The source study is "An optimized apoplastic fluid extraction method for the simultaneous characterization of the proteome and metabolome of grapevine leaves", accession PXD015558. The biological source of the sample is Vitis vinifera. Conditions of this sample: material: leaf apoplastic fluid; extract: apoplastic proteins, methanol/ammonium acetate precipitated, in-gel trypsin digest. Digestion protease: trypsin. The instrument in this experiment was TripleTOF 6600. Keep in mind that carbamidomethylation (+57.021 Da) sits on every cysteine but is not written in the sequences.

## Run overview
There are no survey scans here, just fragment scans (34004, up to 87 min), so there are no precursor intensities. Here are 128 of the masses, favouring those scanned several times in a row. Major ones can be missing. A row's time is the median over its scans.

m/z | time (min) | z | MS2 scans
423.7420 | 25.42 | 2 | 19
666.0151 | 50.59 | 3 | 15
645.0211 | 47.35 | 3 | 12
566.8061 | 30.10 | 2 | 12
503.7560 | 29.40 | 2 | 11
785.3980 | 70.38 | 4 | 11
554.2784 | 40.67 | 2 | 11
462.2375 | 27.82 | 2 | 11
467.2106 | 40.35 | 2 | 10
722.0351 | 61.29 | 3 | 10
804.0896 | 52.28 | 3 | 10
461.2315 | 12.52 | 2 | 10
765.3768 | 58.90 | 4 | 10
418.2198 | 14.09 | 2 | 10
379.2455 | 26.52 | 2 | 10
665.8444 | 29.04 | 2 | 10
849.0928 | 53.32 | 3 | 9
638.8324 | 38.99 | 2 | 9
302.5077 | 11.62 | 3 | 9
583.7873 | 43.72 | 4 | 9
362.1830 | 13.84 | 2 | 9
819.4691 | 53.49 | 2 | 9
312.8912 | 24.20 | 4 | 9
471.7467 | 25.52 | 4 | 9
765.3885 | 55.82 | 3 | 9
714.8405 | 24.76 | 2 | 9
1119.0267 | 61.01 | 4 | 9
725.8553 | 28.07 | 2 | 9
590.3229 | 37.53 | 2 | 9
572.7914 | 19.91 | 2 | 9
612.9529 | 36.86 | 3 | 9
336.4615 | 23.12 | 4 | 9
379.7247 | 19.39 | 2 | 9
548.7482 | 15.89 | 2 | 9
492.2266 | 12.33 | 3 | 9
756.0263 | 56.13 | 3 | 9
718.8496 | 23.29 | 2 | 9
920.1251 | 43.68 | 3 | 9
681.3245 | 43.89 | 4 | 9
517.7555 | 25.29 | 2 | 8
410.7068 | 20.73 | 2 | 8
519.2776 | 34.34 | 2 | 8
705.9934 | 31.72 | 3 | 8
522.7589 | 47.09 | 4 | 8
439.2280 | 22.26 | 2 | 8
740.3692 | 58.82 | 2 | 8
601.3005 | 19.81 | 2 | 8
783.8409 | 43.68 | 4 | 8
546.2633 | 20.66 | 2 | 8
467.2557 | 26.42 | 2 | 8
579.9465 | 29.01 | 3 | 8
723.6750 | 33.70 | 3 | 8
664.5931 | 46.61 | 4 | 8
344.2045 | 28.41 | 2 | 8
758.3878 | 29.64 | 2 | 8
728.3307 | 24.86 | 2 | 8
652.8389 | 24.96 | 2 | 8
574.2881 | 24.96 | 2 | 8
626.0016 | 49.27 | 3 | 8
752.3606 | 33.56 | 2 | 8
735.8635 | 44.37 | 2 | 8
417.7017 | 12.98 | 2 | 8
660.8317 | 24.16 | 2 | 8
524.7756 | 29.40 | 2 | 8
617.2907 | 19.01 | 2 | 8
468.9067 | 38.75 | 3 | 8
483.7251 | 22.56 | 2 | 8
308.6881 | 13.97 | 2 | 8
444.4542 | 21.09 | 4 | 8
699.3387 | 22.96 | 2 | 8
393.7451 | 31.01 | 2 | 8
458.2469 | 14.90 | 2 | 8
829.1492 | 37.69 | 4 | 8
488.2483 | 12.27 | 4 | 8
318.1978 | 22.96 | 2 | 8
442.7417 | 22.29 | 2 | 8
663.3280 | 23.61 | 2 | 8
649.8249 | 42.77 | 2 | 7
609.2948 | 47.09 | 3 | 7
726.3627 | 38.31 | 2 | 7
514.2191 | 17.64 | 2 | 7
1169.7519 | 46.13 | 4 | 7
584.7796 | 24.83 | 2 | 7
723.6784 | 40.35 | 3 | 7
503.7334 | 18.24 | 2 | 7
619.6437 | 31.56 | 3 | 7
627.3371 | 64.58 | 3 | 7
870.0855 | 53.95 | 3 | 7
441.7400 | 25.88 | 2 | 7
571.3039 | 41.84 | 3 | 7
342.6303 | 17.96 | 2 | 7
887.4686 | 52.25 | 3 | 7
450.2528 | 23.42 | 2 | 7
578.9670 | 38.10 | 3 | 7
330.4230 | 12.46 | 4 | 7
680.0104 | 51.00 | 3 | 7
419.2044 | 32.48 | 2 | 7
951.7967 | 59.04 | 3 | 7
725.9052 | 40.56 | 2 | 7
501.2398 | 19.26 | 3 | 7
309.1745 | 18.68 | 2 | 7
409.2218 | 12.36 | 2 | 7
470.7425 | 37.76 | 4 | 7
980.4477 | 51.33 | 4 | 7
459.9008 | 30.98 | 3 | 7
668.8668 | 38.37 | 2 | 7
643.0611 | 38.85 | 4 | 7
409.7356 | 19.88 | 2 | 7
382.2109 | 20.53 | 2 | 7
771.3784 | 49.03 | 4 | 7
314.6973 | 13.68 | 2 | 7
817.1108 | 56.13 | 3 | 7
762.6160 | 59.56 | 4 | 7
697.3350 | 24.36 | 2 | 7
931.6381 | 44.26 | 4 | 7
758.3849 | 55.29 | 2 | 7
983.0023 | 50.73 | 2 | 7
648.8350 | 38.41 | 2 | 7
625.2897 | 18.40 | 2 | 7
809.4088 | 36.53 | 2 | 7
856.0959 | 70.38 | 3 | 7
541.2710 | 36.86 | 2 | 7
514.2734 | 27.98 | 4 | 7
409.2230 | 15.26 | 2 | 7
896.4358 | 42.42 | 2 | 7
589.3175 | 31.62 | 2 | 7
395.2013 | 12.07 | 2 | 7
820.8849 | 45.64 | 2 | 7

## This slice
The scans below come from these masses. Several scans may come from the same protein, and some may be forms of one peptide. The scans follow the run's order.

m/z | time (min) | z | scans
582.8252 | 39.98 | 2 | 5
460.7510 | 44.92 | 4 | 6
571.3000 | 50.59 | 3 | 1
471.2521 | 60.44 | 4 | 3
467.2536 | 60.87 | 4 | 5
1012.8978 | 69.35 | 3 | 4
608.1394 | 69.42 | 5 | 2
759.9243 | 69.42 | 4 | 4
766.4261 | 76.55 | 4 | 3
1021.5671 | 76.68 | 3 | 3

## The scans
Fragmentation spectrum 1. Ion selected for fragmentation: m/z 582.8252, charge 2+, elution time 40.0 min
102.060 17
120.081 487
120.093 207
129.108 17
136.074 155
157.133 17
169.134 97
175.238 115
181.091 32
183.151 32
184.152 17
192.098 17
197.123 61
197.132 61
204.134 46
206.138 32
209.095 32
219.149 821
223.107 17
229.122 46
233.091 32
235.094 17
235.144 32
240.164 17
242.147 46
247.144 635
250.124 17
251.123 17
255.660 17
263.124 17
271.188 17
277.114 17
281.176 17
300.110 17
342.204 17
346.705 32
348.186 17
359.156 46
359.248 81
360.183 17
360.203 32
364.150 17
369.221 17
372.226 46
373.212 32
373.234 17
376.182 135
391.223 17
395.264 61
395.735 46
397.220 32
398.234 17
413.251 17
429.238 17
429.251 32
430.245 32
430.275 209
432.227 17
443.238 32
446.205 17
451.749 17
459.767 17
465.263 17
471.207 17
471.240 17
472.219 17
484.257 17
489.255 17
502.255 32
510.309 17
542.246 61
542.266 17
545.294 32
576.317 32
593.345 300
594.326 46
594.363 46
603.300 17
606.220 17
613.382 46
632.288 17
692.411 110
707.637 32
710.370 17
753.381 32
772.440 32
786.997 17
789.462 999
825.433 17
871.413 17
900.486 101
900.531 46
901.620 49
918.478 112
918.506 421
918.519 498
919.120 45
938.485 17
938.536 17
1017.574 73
Ions assigned: 359.248 (y3 +AIR); 430.275 (y4 +A); 593.345 (y5 +Y); 692.411 (y6 +V); 346.705 (y6 2+); 789.462 (y7 +P); 918.506 (y8 +E); 459.767 (y8 2+); 1017.574 (y9 +V); 247.144 (b2 +FV); 376.182 (b3 +E); 342.204 (y3-NH3); 413.251 (y4-NH3); 576.317 (y5-NH3); 772.440 (y7-NH3); 900.486 (y8-H2O); 219.149 (a2); 348.186 (a3); 169.134 (internal-PV-CO); 197.132 (internal-PV); 229.122 (internal-VE); 120.081 (imm F); 136.074 (imm Y)
Interpretation: FVEPVYAAIR
Reliability: near certain
Close rivals: none in contention

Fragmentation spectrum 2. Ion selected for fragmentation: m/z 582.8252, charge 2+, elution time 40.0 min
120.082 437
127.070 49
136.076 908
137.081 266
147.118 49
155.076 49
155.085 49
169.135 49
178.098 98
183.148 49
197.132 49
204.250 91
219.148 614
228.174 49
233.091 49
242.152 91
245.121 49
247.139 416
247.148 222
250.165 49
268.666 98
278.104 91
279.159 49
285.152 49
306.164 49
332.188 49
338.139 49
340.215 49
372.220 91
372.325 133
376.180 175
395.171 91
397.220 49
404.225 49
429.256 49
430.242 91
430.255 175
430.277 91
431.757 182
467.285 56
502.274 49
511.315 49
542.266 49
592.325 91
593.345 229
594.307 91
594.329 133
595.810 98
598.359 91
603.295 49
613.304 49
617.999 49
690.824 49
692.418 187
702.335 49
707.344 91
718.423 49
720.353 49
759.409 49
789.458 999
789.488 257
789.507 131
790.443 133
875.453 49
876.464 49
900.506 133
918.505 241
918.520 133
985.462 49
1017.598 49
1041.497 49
Same precursor as scan 1 and at about the same time. The peaks in common include scan 1's b2, b3, y4, y5, y6, y7 and y8.
Ions assigned: 430.277 (y4); 593.345 (y5 +Y); 692.418 (y6 +V); 789.458 (y7 +P); 918.505 (y8 +E); 1017.598 (y9 +V); 247.148 (b2 +FV); 376.180 (b3 +E); 900.506 (y8-H2O); 219.148 (a2); 169.135 (internal-PV-CO); 197.132 (internal-PV); 502.274 (internal-PVYAA); 120.082 (imm F); 136.076 (imm Y); 137.081 (imm Y M+1)
Interpretation: FVEPVYAAIR
Reliability: near certain
Close rivals: none in contention

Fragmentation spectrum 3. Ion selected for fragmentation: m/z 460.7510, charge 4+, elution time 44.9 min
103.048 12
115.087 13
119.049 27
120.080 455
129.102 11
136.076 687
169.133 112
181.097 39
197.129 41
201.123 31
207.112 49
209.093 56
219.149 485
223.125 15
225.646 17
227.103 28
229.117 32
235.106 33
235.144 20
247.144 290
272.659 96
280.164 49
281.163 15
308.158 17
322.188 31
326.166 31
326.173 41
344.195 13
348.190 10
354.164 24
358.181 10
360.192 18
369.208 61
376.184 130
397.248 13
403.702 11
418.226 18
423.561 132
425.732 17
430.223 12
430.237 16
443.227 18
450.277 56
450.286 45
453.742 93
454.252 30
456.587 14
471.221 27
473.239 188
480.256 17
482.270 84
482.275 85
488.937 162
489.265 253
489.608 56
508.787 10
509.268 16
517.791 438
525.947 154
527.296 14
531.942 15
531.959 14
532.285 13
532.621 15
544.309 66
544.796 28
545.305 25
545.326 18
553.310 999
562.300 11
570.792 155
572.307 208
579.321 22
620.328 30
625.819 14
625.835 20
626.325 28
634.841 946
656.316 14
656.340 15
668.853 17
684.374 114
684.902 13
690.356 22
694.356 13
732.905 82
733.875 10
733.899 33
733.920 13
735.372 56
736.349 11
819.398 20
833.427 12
Against scan 1, this peptide measures about 675.34 Da heavier. Shared peaks include that scan's b2 and b3. Shifted by that mass, divided by the ion's charge: that scan's y6 2+ to 684.374 (y11 2+ here).
Ions assigned: 450.286 (y3 +FRK); 225.646 (y3 2+); 579.321 (y4 +E); 694.356 (y5 +D); 425.732 (y6 2+ +R); 482.270 (y7 2+ +I); 517.791 (y8 2+ +A); 553.310 (y9 2+ +A); 369.208 (y9 3+); 634.841 (y10 2+ +Y); 423.561 (y10 3+); 684.374 (y11 2+ +V); 456.587 (y11 3+); 732.905 (y12 2+ +P); 488.937 (y12 3+); 531.959 (y13 3+ +E); 247.144 (b2 +FV); 376.184 (b3 +E); 473.239 (b4 +P); 572.307 (b5 +V); 735.372 (b6 +Y); 129.102 (y1-H2O); 562.300 (y4-NH3); 281.163 (y4-H2O 2+); 833.427 (y6-NH3); 508.787 (y8-H2O 2+); 544.309 (y9-H2O 2+); 544.796 (y9-NH3 2+); 625.835 (y10-H2O 2+); 626.325 (y10-NH3 2+); 358.181 (b3-H2O); 219.149 (a2); 348.190 (a3); 169.133 (internal-PV-CO); 197.129 (internal-PV); 201.123 (internal-VE-CO); 207.112 (internal-YA-CO); 209.093 (internal-EP-H2O); 227.103 (internal-EP); 229.117 (internal-VE); 235.106 (internal-YA); 308.158 (internal-VEP-H2O); 326.173 (internal-VEP); 360.192 (internal-PVY); 120.080 (imm F); 136.076 (imm Y); 489.265 (y12 3+ M+1); 532.285 (y13 3+ M+1); 532.621 (y13 3+ M+2); 545.305 (y9-NH3 2+ M+1)
Interpretation: FVEPVYAAIRDEFRK
Reliability: near certain
Close rivals: none in contention

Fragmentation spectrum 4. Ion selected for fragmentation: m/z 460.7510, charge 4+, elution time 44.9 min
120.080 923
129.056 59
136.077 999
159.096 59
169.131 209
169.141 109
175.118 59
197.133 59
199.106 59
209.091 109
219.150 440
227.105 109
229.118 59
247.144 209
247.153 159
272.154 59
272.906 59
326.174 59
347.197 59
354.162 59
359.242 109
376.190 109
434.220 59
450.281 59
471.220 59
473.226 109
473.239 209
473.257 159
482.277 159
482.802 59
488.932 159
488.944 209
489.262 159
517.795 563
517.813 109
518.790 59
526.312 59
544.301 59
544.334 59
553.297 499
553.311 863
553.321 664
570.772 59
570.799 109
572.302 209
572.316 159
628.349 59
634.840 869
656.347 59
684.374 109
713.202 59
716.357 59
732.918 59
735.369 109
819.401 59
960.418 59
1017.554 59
The same precursor as scan 3 and at about the same time. Recurring here: that scan's y3, y7 2+, y8 2+, y9 2+, y10 2+, y11 2+, y12 2+ and y12 3+.
Ions assigned: 450.281 (y3 +FRK); 482.277 (y7 2+); 517.795 (y8 2+ +A); 553.311 (y9 2+ +A); 634.840 (y10 2+ +Y); 684.374 (y11 2+ +V); 732.918 (y12 2+ +P); 488.932 (y12 3+); 247.144 (b2 +FV); 376.190 (b3 +E); 473.239 (b4 +P); 572.302 (b5 +V); 735.369 (b6 +Y); 473.257 (y7-H2O 2+); 1017.554 (y8-NH3); 544.301 (y9-H2O 2+); 219.150 (a2); 199.106 (internal-EP-CO); 209.091 (internal-EP-H2O); 227.105 (internal-EP); 229.118 (internal-VE); 326.174 (internal-VEP); 120.080 (imm F); 136.077 (imm Y); 489.262 (y12 3+ M+1)
Interpretation: FVEPVYAAIRDEFRK
Reliability: near certain
Close rivals: none in contention

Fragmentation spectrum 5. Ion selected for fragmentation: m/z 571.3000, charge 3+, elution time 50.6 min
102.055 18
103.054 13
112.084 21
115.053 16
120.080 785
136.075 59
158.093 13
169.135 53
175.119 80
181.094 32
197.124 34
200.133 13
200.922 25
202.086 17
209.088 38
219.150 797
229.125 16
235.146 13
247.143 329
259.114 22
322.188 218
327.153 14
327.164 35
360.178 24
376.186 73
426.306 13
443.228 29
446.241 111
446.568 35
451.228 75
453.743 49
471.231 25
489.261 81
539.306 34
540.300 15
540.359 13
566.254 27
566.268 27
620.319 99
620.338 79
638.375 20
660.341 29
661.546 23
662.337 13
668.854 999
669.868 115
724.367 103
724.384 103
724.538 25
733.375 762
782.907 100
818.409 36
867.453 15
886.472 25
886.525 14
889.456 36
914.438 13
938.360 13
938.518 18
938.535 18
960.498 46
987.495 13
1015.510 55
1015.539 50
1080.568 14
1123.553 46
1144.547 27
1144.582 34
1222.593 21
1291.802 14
Compared with scan 3, the neutral mass is about 128.10 Da lighter. The peaks in common include that scan's b2 and b3. Moved by the same mass, divided by the ion's charge: that scan's y3 to 322.188 (y2 here), y4 to 451.228 (y3 here), y5 to 566.254 (y4 here), y8 2+ to 453.743 (y7 2+ here), y9 2+ to 489.261 (y8 2+ here).
Ions assigned: 175.119 (y1 +R); 322.188 (y2 +F); 451.228 (y3 +E); 566.254 (y4 +D); 453.743 (y7 2+ +AIR); 489.261 (y8 2+ +A); 620.319 (y10 2+ +VY); 668.854 (y11 2+ +P); 446.241 (y11 3+); 733.375 (y12 2+ +E); 782.907 (y13 2+ +V); 247.143 (b2 +FV); 376.186 (b3 +E); 158.093 (y1-NH3); 818.409 (y6-NH3); 889.456 (y7-NH3); 960.498 (y8-NH3); 1123.553 (y9-NH3); 660.341 (y11-NH3 2+); 724.367 (y12-H2O 2+); 219.150 (a2); 169.135 (internal-PV-CO); 197.124 (internal-PV); 102.055 (imm E); 112.084 (imm R-NH3); 120.080 (imm F); 136.075 (imm Y); 446.568 (y11 3+ M+1)
Interpretation: FVEPVYAAIRDEFR
Reliability: near certain
Close rivals: none in contention

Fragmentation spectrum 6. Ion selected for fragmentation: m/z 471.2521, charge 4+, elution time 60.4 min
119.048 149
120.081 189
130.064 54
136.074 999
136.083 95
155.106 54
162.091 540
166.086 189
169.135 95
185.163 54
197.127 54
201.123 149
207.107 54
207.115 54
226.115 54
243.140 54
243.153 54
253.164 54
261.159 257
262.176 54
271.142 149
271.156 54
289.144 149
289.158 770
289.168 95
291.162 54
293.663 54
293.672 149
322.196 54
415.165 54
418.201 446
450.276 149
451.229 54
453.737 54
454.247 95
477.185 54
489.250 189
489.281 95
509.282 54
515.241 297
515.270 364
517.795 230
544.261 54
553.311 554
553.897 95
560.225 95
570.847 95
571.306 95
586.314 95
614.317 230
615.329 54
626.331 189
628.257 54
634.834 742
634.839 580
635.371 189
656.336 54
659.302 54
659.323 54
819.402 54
Compared with scan 3, this peptide measures about 42.00 Da heavier. Shared peaks include scan 3's y3, y8 2+, y9 2+ and y10 2+. Shifted by that mass: that scan's b4 to 515.241, b5 to 614.317.
Ions assigned: 450.276 (y3 +FRK); 517.795 (y8 2+); 553.311 (y9 2+ +A); 634.839 (y10 2+ +Y); 289.158 (b2 +(ac)-FV); 418.201 (b3 +E); 515.241 (b4 +P); 614.317 (b5 +V); 509.282 (y8-NH3 2+); 626.331 (y10-NH3 2+); 271.142 (b2-H2O); 586.314 (b10-NH3 2+); 162.091 (a1); 261.159 (a2); 169.135 (internal-PV-CO); 197.127 (internal-PV); 120.081 (imm F); 136.074 (imm Y); 615.329 (b5 M+1)
Interpretation: (ac)-FVEPVYAAIRDEFRK
Reliability: likely
Close rivals: none in contention

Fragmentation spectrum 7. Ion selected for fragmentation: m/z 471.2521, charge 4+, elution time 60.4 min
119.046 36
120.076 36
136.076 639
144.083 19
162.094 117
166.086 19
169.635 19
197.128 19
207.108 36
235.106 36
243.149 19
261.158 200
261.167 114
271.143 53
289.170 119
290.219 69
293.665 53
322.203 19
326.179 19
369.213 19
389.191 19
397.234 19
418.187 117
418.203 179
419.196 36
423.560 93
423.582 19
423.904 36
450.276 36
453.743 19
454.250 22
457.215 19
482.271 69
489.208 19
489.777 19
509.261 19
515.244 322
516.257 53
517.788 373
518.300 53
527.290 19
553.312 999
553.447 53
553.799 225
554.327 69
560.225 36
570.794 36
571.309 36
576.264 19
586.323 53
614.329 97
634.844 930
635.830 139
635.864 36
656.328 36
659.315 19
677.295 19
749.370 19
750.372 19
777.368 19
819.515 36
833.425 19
Compared with scan 3, this peptide measures about 42.00 Da heavier. Recurring here: that scan's y3, y7 2+, y8 2+, y9 2+, y9 3+, y10 2+ and y10 3+. Shifted by that mass: scan 3's b4 to 515.244, b6 to 777.368.
Ions assigned: 450.276 (y3 +FRK); 482.271 (y7 2+); 517.788 (y8 2+ +A); 553.312 (y9 2+ +A); 369.213 (y9 3+); 634.844 (y10 2+ +Y); 423.560 (y10 3+); 418.203 (b3 +(ac)-FVE); 515.244 (b4 +P); 614.329 (b5 +V); 777.368 (b6 +Y); 833.425 (y6-NH3); 509.261 (y8-NH3 2+); 271.143 (b2-H2O); 586.323 (b10-NH3 2+); 162.094 (a1); 261.158 (a2); 197.128 (internal-PV); 207.108 (internal-YA-CO); 235.106 (internal-YA); 136.076 (imm Y)
Interpretation: (ac)-FVEPVYAAIRDEFRK
Reliability: very likely
Close rivals: none in contention

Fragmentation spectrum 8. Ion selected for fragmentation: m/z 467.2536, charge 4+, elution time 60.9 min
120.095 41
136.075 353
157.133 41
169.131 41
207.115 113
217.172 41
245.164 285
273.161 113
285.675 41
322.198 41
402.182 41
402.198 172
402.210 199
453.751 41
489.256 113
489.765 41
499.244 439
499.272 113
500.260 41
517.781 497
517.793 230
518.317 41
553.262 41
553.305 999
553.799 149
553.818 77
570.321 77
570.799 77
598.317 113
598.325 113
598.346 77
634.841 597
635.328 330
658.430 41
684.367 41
Ions assigned: 517.793 (y8 2+); 553.305 (y9 2+ +A); 634.841 (y10 2+ +Y); 684.367 (y11 2+ +V); 273.161 (b2 +(+26)-FV); 402.198 (b3 +E); 499.244 (b4 +P); 598.325 (b5 +V); 635.328 (b11-H2O 2+); 245.164 (a2); 570.321 (a5); 136.075 (imm Y); 553.799 (y9 2+ M+1)
Interpretation: (+26)-FVEPVYAAIRDEFRK
Reliability: long shot
Close rivals: none in contention

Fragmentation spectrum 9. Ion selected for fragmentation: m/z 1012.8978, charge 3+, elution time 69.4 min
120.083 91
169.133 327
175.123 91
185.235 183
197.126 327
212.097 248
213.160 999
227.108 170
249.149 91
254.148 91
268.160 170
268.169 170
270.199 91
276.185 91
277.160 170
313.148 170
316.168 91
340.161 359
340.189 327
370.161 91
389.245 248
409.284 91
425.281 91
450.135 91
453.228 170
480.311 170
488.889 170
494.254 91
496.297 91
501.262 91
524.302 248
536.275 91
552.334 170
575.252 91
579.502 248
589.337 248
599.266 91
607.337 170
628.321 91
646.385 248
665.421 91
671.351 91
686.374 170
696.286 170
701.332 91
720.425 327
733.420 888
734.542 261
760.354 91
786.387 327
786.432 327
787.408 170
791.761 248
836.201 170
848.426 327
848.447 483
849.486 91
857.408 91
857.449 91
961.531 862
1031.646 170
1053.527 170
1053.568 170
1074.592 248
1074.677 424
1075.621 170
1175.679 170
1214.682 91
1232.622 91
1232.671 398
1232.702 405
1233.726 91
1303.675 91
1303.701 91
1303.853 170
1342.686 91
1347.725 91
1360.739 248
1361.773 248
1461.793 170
Ions assigned: 175.123 (y1 +R); 389.245 (y3 +IT); 646.385 (y6 +GTV); 733.420 (y7 +S); 848.447 (y8 +D); 961.531 (y9 +I); 1074.592 (y10 +I); 1175.679 (y11 +T); 1232.671 (y12 +G); 1303.701 (y13 +A); 1360.739 (y14 +G); 213.160 (b2 +VL); 409.284 (b4 +VP); 1031.646 (b10); 1461.793 (b14); 1214.682 (y12-H2O); 1342.686 (y14-H2O); 268.169 (internal-PVA); 313.148 (internal-PNT); 340.189 (internal-PEL); 494.254 (internal-PVAPE); 524.302 (internal-PELLA); 607.337 (internal-PVAPEL); 120.083 (imm F)
Interpretation: VLVPVAPELLAFDPNTGAGTIIDSGTVITR
Reliability: near certain
Close rivals: none in contention

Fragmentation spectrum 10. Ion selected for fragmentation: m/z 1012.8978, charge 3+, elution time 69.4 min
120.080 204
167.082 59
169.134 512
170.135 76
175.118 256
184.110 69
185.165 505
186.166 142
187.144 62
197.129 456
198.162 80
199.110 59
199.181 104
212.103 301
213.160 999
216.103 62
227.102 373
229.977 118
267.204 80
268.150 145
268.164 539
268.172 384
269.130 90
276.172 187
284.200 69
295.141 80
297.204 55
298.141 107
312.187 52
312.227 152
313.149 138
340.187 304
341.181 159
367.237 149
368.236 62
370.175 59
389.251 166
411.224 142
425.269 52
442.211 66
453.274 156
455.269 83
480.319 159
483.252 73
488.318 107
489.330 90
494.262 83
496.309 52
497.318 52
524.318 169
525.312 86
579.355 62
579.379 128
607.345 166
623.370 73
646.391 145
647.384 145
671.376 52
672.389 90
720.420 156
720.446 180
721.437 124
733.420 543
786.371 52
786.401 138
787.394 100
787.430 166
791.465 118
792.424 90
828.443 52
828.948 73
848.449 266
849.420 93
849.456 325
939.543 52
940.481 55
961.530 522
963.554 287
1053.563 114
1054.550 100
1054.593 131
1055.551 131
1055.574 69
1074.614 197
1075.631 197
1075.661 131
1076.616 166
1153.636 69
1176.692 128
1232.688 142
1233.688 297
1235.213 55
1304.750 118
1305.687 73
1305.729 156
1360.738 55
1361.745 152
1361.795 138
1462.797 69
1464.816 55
Same precursor as scan 9 and at about the same time. Recurring here: scan 9's y3, y6, y7, y8, y9, y10, y12 and y14.
Ions assigned: 175.118 (y1 +R); 276.172 (y2 +T); 389.251 (y3 +I); 488.318 (y4 +V); 646.391 (y6 +GT); 733.420 (y7 +S); 848.449 (y8 +D); 961.530 (y9 +I); 1074.614 (y10 +I); 1232.688 (y12 +GT); 1360.738 (y14 +GA); 213.160 (b2 +VL); 312.227 (b3 +V); 579.379 (b6 +PVA); 828.443 (y17-NH3 2+); 1305.687 (y26-H2O 2+); 185.165 (a2); 268.164 (internal-PVA); 295.141 (internal-PNT-H2O); 298.141 (internal-APE); 313.149 (internal-PNT); 340.187 (internal-PEL); 367.237 (internal-VPVA); 370.175 (internal-PNTG); 411.224 (internal-APEL); 453.274 (internal-PELL); 494.262 (internal-PVAPE); 607.345 (internal-PVAPEL); 671.376 (internal-PELLAF); 120.080 (imm F); 186.166 (a2 M+1); 368.236 (internal-VPVA M+1); 828.948 (y17-NH3 2+ M+1); 1075.631 (y10 M+1)
Interpretation: VLVPVAPELLAFDPNTGAGTIIDSGTVITR
Reliability: very likely
Close rivals: none in contention

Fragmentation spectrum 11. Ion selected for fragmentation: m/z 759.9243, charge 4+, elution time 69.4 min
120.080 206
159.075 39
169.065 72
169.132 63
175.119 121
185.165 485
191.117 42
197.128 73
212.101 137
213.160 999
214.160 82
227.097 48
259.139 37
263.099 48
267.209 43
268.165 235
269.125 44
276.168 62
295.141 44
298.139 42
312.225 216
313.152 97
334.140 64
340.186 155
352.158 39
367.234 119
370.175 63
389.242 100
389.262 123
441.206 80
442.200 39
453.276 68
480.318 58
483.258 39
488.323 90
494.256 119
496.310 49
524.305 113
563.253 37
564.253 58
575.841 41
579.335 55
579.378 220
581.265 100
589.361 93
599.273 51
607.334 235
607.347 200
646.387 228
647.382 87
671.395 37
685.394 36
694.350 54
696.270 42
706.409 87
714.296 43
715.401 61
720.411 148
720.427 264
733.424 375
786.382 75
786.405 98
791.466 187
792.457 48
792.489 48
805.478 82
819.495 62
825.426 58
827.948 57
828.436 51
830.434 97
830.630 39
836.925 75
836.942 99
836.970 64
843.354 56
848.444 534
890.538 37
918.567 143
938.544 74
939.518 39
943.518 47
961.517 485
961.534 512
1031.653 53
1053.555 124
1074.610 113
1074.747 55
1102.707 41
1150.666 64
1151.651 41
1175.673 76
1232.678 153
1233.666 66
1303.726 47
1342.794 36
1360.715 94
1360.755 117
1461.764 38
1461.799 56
Same neutral mass as scan 9, at another charge and at about the same time. Shared peaks include scan 9's y7, y8, y9, y10, y11, y12, y13 and y14.
Ions assigned: 175.119 (y1 +R); 276.168 (y2 +T); 389.242 (y3 +I); 488.323 (y4 +V); 589.361 (y5 +T); 646.387 (y6 +G); 733.424 (y7 +S); 848.444 (y8 +D); 961.534 (y9 +I); 1074.610 (y10 +I); 1175.673 (y11 +T); 1232.678 (y12 +G); 1303.726 (y13 +A); 1360.755 (y14 +G); 836.942 (y17 2+ +PNT); 213.160 (b2 +VL); 312.225 (b3 +V); 579.378 (b6 +PVA); 805.478 (b8 +PE); 918.567 (b9 +L); 1031.653 (b10 +L); 1102.707 (b11 +A); 1461.799 (b14 +FDP); 259.139 (y2-NH3); 715.401 (y7-H2O); 830.434 (y8-H2O); 943.518 (y9-H2O); 579.335 (y11-H2O 2+); 827.948 (y17-H2O 2+); 828.436 (y17-NH3 2+); 185.165 (a2); 159.075 (internal-TG); 169.132 (internal-VP-CO); 197.128 (internal-VP); 212.101 (internal-PN); 263.099 (internal-FD); 268.165 (internal-PVA); 295.141 (internal-PNT-H2O); 298.139 (internal-APE); 313.152 (internal-PNT); 334.140 (internal-AFD); 340.186 (internal-PEL); 367.234 (internal-VPVA); 370.175 (internal-PNTG); 441.206 (internal-PNTGA); 453.276 (internal-PELL); 494.256 (internal-PVAPE); 524.305 (internal-PELLA); 607.347 (internal-PVAPEL); 120.080 (imm F); 214.160 (b2 M+1); 647.382 (y6 M+1); 1233.666 (y12 M+1)
Interpretation: VLVPVAPELLAFDPNTGAGTIIDSGTVITR
Reliability: near certain
Close rivals: none in contention

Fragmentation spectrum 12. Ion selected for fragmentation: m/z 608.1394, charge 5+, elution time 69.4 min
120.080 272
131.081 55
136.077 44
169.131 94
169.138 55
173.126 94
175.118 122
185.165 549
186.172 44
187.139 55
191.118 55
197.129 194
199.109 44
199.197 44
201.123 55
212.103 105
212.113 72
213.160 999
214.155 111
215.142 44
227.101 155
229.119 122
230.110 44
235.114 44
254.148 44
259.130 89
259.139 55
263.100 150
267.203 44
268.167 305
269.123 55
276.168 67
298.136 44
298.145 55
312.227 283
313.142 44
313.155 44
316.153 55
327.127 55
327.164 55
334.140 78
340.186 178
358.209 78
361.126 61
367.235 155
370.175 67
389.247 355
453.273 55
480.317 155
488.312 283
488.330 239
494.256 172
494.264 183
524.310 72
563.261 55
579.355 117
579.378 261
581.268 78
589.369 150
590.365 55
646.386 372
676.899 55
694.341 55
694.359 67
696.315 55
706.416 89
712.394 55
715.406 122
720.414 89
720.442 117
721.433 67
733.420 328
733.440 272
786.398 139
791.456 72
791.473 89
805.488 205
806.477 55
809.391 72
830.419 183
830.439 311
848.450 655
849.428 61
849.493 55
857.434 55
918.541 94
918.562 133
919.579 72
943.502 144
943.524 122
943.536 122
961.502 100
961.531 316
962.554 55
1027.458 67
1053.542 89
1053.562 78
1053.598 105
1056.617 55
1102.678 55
The same neutral mass as scan 11, in a different charge state and at about the same time. The peaks in common include scan 11's y2, y3, y4, y5, y6, y7, y8 and y9.
Ions assigned: 175.118 (y1 +R); 276.168 (y2 +T); 389.247 (y3 +I); 488.312 (y4 +V); 589.369 (y5 +T); 646.386 (y6 +G); 733.420 (y7 +S); 848.450 (y8 +D); 961.531 (y9 +I); 213.160 (b2 +VL); 312.227 (b3 +V); 579.378 (b6 +PVA); 805.488 (b8 +PE); 918.562 (b9 +L); 1102.678 (b11 +LA); 259.139 (y2-NH3); 715.406 (y7-H2O); 358.209 (y7-H2O 2+); 830.439 (y8-H2O); 943.524 (y9-H2O); 1056.617 (y10-H2O); 185.165 (a2); 169.131 (internal-VP-CO); 173.126 (internal-TV-CO); 197.129 (internal-VP); 199.109 (internal-PE-CO); 201.123 (internal-TV); 212.103 (internal-PN); 215.142 (internal-TI); 227.101 (internal-PE); 229.119 (internal-ID); 230.110 (internal-TGA); 263.100 (internal-FD); 268.167 (internal-PVA); 298.136 (internal-APE); 313.155 (internal-PNT); 316.153 (internal-IDS); 327.127 (internal-DPN); 334.140 (internal-AFD); 340.186 (internal-PEL); 367.235 (internal-VPVA); 370.175 (internal-PNTG); 453.273 (internal-PELL); 494.256 (internal-PVAPE); 524.310 (internal-PELLA); 120.080 (imm F); 186.172 (a2 M+1); 590.365 (y5 M+1); 919.579 (b9 M+1)
Interpretation: VLVPVAPELLAFDPNTGAGTIIDSGTVITR
Reliability: near certain
Close rivals: none in contention

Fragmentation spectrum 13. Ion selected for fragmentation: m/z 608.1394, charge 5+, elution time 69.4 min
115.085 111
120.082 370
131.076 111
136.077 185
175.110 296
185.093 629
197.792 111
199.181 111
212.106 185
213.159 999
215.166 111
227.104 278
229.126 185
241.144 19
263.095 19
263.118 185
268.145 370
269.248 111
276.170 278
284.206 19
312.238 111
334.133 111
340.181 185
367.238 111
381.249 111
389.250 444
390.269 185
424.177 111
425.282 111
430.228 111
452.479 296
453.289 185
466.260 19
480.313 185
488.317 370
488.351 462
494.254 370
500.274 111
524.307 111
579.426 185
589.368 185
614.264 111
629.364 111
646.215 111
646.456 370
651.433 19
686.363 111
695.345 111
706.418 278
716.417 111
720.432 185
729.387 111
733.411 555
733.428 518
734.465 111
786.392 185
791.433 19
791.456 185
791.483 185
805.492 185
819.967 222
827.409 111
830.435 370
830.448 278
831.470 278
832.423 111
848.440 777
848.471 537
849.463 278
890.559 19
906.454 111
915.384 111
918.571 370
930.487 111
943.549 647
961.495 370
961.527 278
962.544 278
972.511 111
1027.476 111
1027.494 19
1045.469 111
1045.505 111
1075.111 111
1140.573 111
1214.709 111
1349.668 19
The same precursor as scan 12 and at about the same time. The peaks in common include that scan's b9, y2, y3, y4, y5, y7, y8 and y9.
Ions assigned: 276.170 (y2 +TR); 389.250 (y3 +I); 488.317 (y4 +V); 589.368 (y5 +T); 733.428 (y7 +SG); 848.440 (y8 +D); 961.527 (y9 +I); 213.159 (b2 +VL); 312.238 (b3 +V); 805.492 (b8); 918.571 (b9 +L); 629.364 (y6-NH3); 716.417 (y7-NH3); 830.435 (y8-H2O); 943.549 (y9-H2O); 1214.709 (y12-H2O); 367.238 (internal-VPVA); 524.307 (internal-PELLA); 120.082 (imm F); 962.544 (y9 M+1)
Interpretation: VLVPVAPELLAFDPNTGAGTIIDSGTVITR
Reliability: very likely
Close rivals: none in contention

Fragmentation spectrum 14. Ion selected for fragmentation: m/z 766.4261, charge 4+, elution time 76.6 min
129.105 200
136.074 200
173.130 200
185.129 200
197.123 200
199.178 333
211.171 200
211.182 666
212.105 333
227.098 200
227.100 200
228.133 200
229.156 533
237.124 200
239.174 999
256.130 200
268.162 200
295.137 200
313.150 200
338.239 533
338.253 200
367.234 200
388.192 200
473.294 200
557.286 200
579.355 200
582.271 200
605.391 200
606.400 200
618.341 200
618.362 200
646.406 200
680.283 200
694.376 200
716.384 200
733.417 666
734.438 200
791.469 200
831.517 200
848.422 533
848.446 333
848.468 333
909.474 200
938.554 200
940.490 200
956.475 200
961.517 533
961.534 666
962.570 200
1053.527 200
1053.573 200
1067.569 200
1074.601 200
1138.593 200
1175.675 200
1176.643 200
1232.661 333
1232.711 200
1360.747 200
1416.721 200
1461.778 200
Ions assigned: 646.406 (y6); 733.417 (y7 +S); 848.446 (y8 +D); 961.534 (y9 +I); 1074.601 (y10 +I); 1175.675 (y11 +T); 1232.661 (y12 +G); 1360.747 (y14 +GA); 1461.778 (y15 +T); 239.174 (b2 +(+26)-VL); 338.239 (b3 +V); 605.391 (b6 +PVA); 831.517 (b8 +PE); 716.384 (y7-NH3); 211.182 (a2); 268.162 (internal-PVA); 295.137 (internal-PNT-H2O); 313.150 (internal-PNT); 367.234 (internal-VPVA)
Interpretation: (+26)-VLVPVAPELLAFDPNTGAGTIIDSGTVITR
Reliability: toss-up
Close rivals: none in contention

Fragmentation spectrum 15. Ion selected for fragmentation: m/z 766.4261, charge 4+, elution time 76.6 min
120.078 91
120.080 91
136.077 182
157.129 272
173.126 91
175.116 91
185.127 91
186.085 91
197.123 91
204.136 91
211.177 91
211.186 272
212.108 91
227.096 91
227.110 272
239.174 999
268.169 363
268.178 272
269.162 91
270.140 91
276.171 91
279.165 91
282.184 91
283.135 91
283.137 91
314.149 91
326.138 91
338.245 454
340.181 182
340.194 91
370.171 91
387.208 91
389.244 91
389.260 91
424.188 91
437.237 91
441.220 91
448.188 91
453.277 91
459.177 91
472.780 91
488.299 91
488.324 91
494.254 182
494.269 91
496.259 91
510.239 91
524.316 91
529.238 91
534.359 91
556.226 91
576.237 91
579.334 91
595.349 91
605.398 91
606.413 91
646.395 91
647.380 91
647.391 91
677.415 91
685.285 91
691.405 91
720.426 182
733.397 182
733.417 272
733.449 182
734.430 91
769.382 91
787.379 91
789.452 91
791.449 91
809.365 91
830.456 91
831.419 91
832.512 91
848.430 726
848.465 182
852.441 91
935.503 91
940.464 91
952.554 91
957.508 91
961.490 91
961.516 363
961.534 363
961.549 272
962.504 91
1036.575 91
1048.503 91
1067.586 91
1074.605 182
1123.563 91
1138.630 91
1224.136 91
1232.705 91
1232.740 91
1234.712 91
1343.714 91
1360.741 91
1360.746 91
Against scan 9, the neutral mass is about 26.00 Da heavier. The peaks in common include scan 9's y3, y6, y7, y8, y9, y10 and y14.
Ions assigned: 175.116 (y1 +R); 276.171 (y2 +T); 389.244 (y3 +I); 488.324 (y4 +V); 646.395 (y6 +GT); 733.417 (y7 +S); 848.430 (y8 +D); 961.534 (y9 +I); 1074.605 (y10 +I); 1232.705 (y12 +GT); 1360.741 (y14 +GA); 239.174 (b2 +(+26)-VL); 338.245 (b3 +V); 534.359 (b5 +PV); 605.398 (b6 +A); 830.456 (y8-H2O); 831.419 (y8-NH3); 579.334 (y11-H2O 2+); 1343.714 (y14-NH3); 211.177 (a2); 186.085 (internal-GAG); 268.169 (internal-PVA); 340.181 (internal-PEL); 370.171 (internal-PNTG); 494.254 (internal-PVAPE); 120.080 (imm F); 734.430 (y7 M+1)
Interpretation: (+26)-VLVPVAPELLAFDPNTGAGTIIDSGTVITR
Reliability: very likely
Close rivals: none in contention

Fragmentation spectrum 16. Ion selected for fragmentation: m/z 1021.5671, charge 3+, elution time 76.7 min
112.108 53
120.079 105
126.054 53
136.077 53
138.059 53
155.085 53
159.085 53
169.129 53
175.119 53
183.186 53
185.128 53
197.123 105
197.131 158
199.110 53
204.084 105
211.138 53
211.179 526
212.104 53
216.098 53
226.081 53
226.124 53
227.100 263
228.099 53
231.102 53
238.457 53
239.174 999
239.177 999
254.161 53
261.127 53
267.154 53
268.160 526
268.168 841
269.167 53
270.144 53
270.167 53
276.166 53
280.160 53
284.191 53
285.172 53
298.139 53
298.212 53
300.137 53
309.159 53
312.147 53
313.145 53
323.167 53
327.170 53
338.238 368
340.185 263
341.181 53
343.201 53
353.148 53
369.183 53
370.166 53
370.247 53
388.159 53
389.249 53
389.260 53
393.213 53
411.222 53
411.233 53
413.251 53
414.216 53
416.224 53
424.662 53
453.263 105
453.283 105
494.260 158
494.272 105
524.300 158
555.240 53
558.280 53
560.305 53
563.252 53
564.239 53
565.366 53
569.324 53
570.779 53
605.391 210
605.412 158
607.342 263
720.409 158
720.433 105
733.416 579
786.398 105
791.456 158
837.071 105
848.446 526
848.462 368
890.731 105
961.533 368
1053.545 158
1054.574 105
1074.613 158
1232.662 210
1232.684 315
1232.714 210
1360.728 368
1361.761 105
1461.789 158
Ions assigned: 175.119 (y1 +R); 276.166 (y2 +T); 389.249 (y3 +I); 733.416 (y7); 848.446 (y8 +D); 961.533 (y9 +I); 1074.613 (y10 +I); 1232.684 (y12 +GT); 1360.728 (y14 +GA); 1461.789 (y15 +T); 239.174 (b2 +(+26)-VL); 338.238 (b3 +V); 211.179 (a2); 268.168 (internal-PVA); 298.139 (internal-APE); 298.212 (internal-LLA); 313.145 (internal-PNT); 340.185 (internal-PEL); 343.201 (internal-AGTI); 370.166 (internal-PNTG); 411.222 (internal-APEL); 453.263 (internal-PELL); 494.260 (internal-PVAPE); 524.300 (internal-PELLA); 607.342 (internal-PVAPEL); 120.079 (imm F); 269.167 (internal-PVA M+1)
Interpretation: (+26)-VLVPVAPELLAFDPNTGAGTIIDSGTVITR
Reliability: toss-up
Close rivals: none in contention

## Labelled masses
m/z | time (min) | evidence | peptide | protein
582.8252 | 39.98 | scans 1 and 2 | FVEPVYAAIR | Aspartyl protease AED3 (A0A438F7U8)
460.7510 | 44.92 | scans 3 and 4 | FVEPVYAAIRDEFRK | Aspartyl protease AED3 (A0A438F7U8)
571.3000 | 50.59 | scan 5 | FVEPVYAAIRDEFR | Aspartyl protease AED3 (A0A438F7U8)
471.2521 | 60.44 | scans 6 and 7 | (ac)-FVEPVYAAIRDEFRK | Aspartyl protease AED3 (A0A438F7U8)
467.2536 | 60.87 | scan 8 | (+26)-FVEPVYAAIRDEFRK (only a guess) | Aspartyl protease AED3 (A0A438F7U8), if the peptide is right
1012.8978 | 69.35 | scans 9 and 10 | VLVPVAPELLAFDPNTGAGTIIDSGTVITR | Aspartyl protease AED3 (A0A438F7U8)
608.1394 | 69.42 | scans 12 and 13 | VLVPVAPELLAFDPNTGAGTIIDSGTVITR | Aspartyl protease AED3 (A0A438F7U8)
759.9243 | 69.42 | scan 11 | VLVPVAPELLAFDPNTGAGTIIDSGTVITR | Aspartyl protease AED3 (A0A438F7U8)
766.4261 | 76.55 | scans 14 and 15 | (+26)-VLVPVAPELLAFDPNTGAGTIIDSGTVITR | Aspartyl protease AED3 (A0A438F7U8)
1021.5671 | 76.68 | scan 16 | (+26)-VLVPVAPELLAFDPNTGAGTIIDSGTVITR (only a guess) | Aspartyl protease AED3 (A0A438F7U8), if the peptide is right

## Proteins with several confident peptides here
- Scans 1, 2, 3, 4, 5, 7, 9, 10, 11, 12, 13 and 15: 4 peptides of Aspartyl protease AED3 (AED3_3, A0A438F7U8). These scans cover residues 325-369 of its 467 residues. Scans 6, 8, 14 and 16 may belong here too.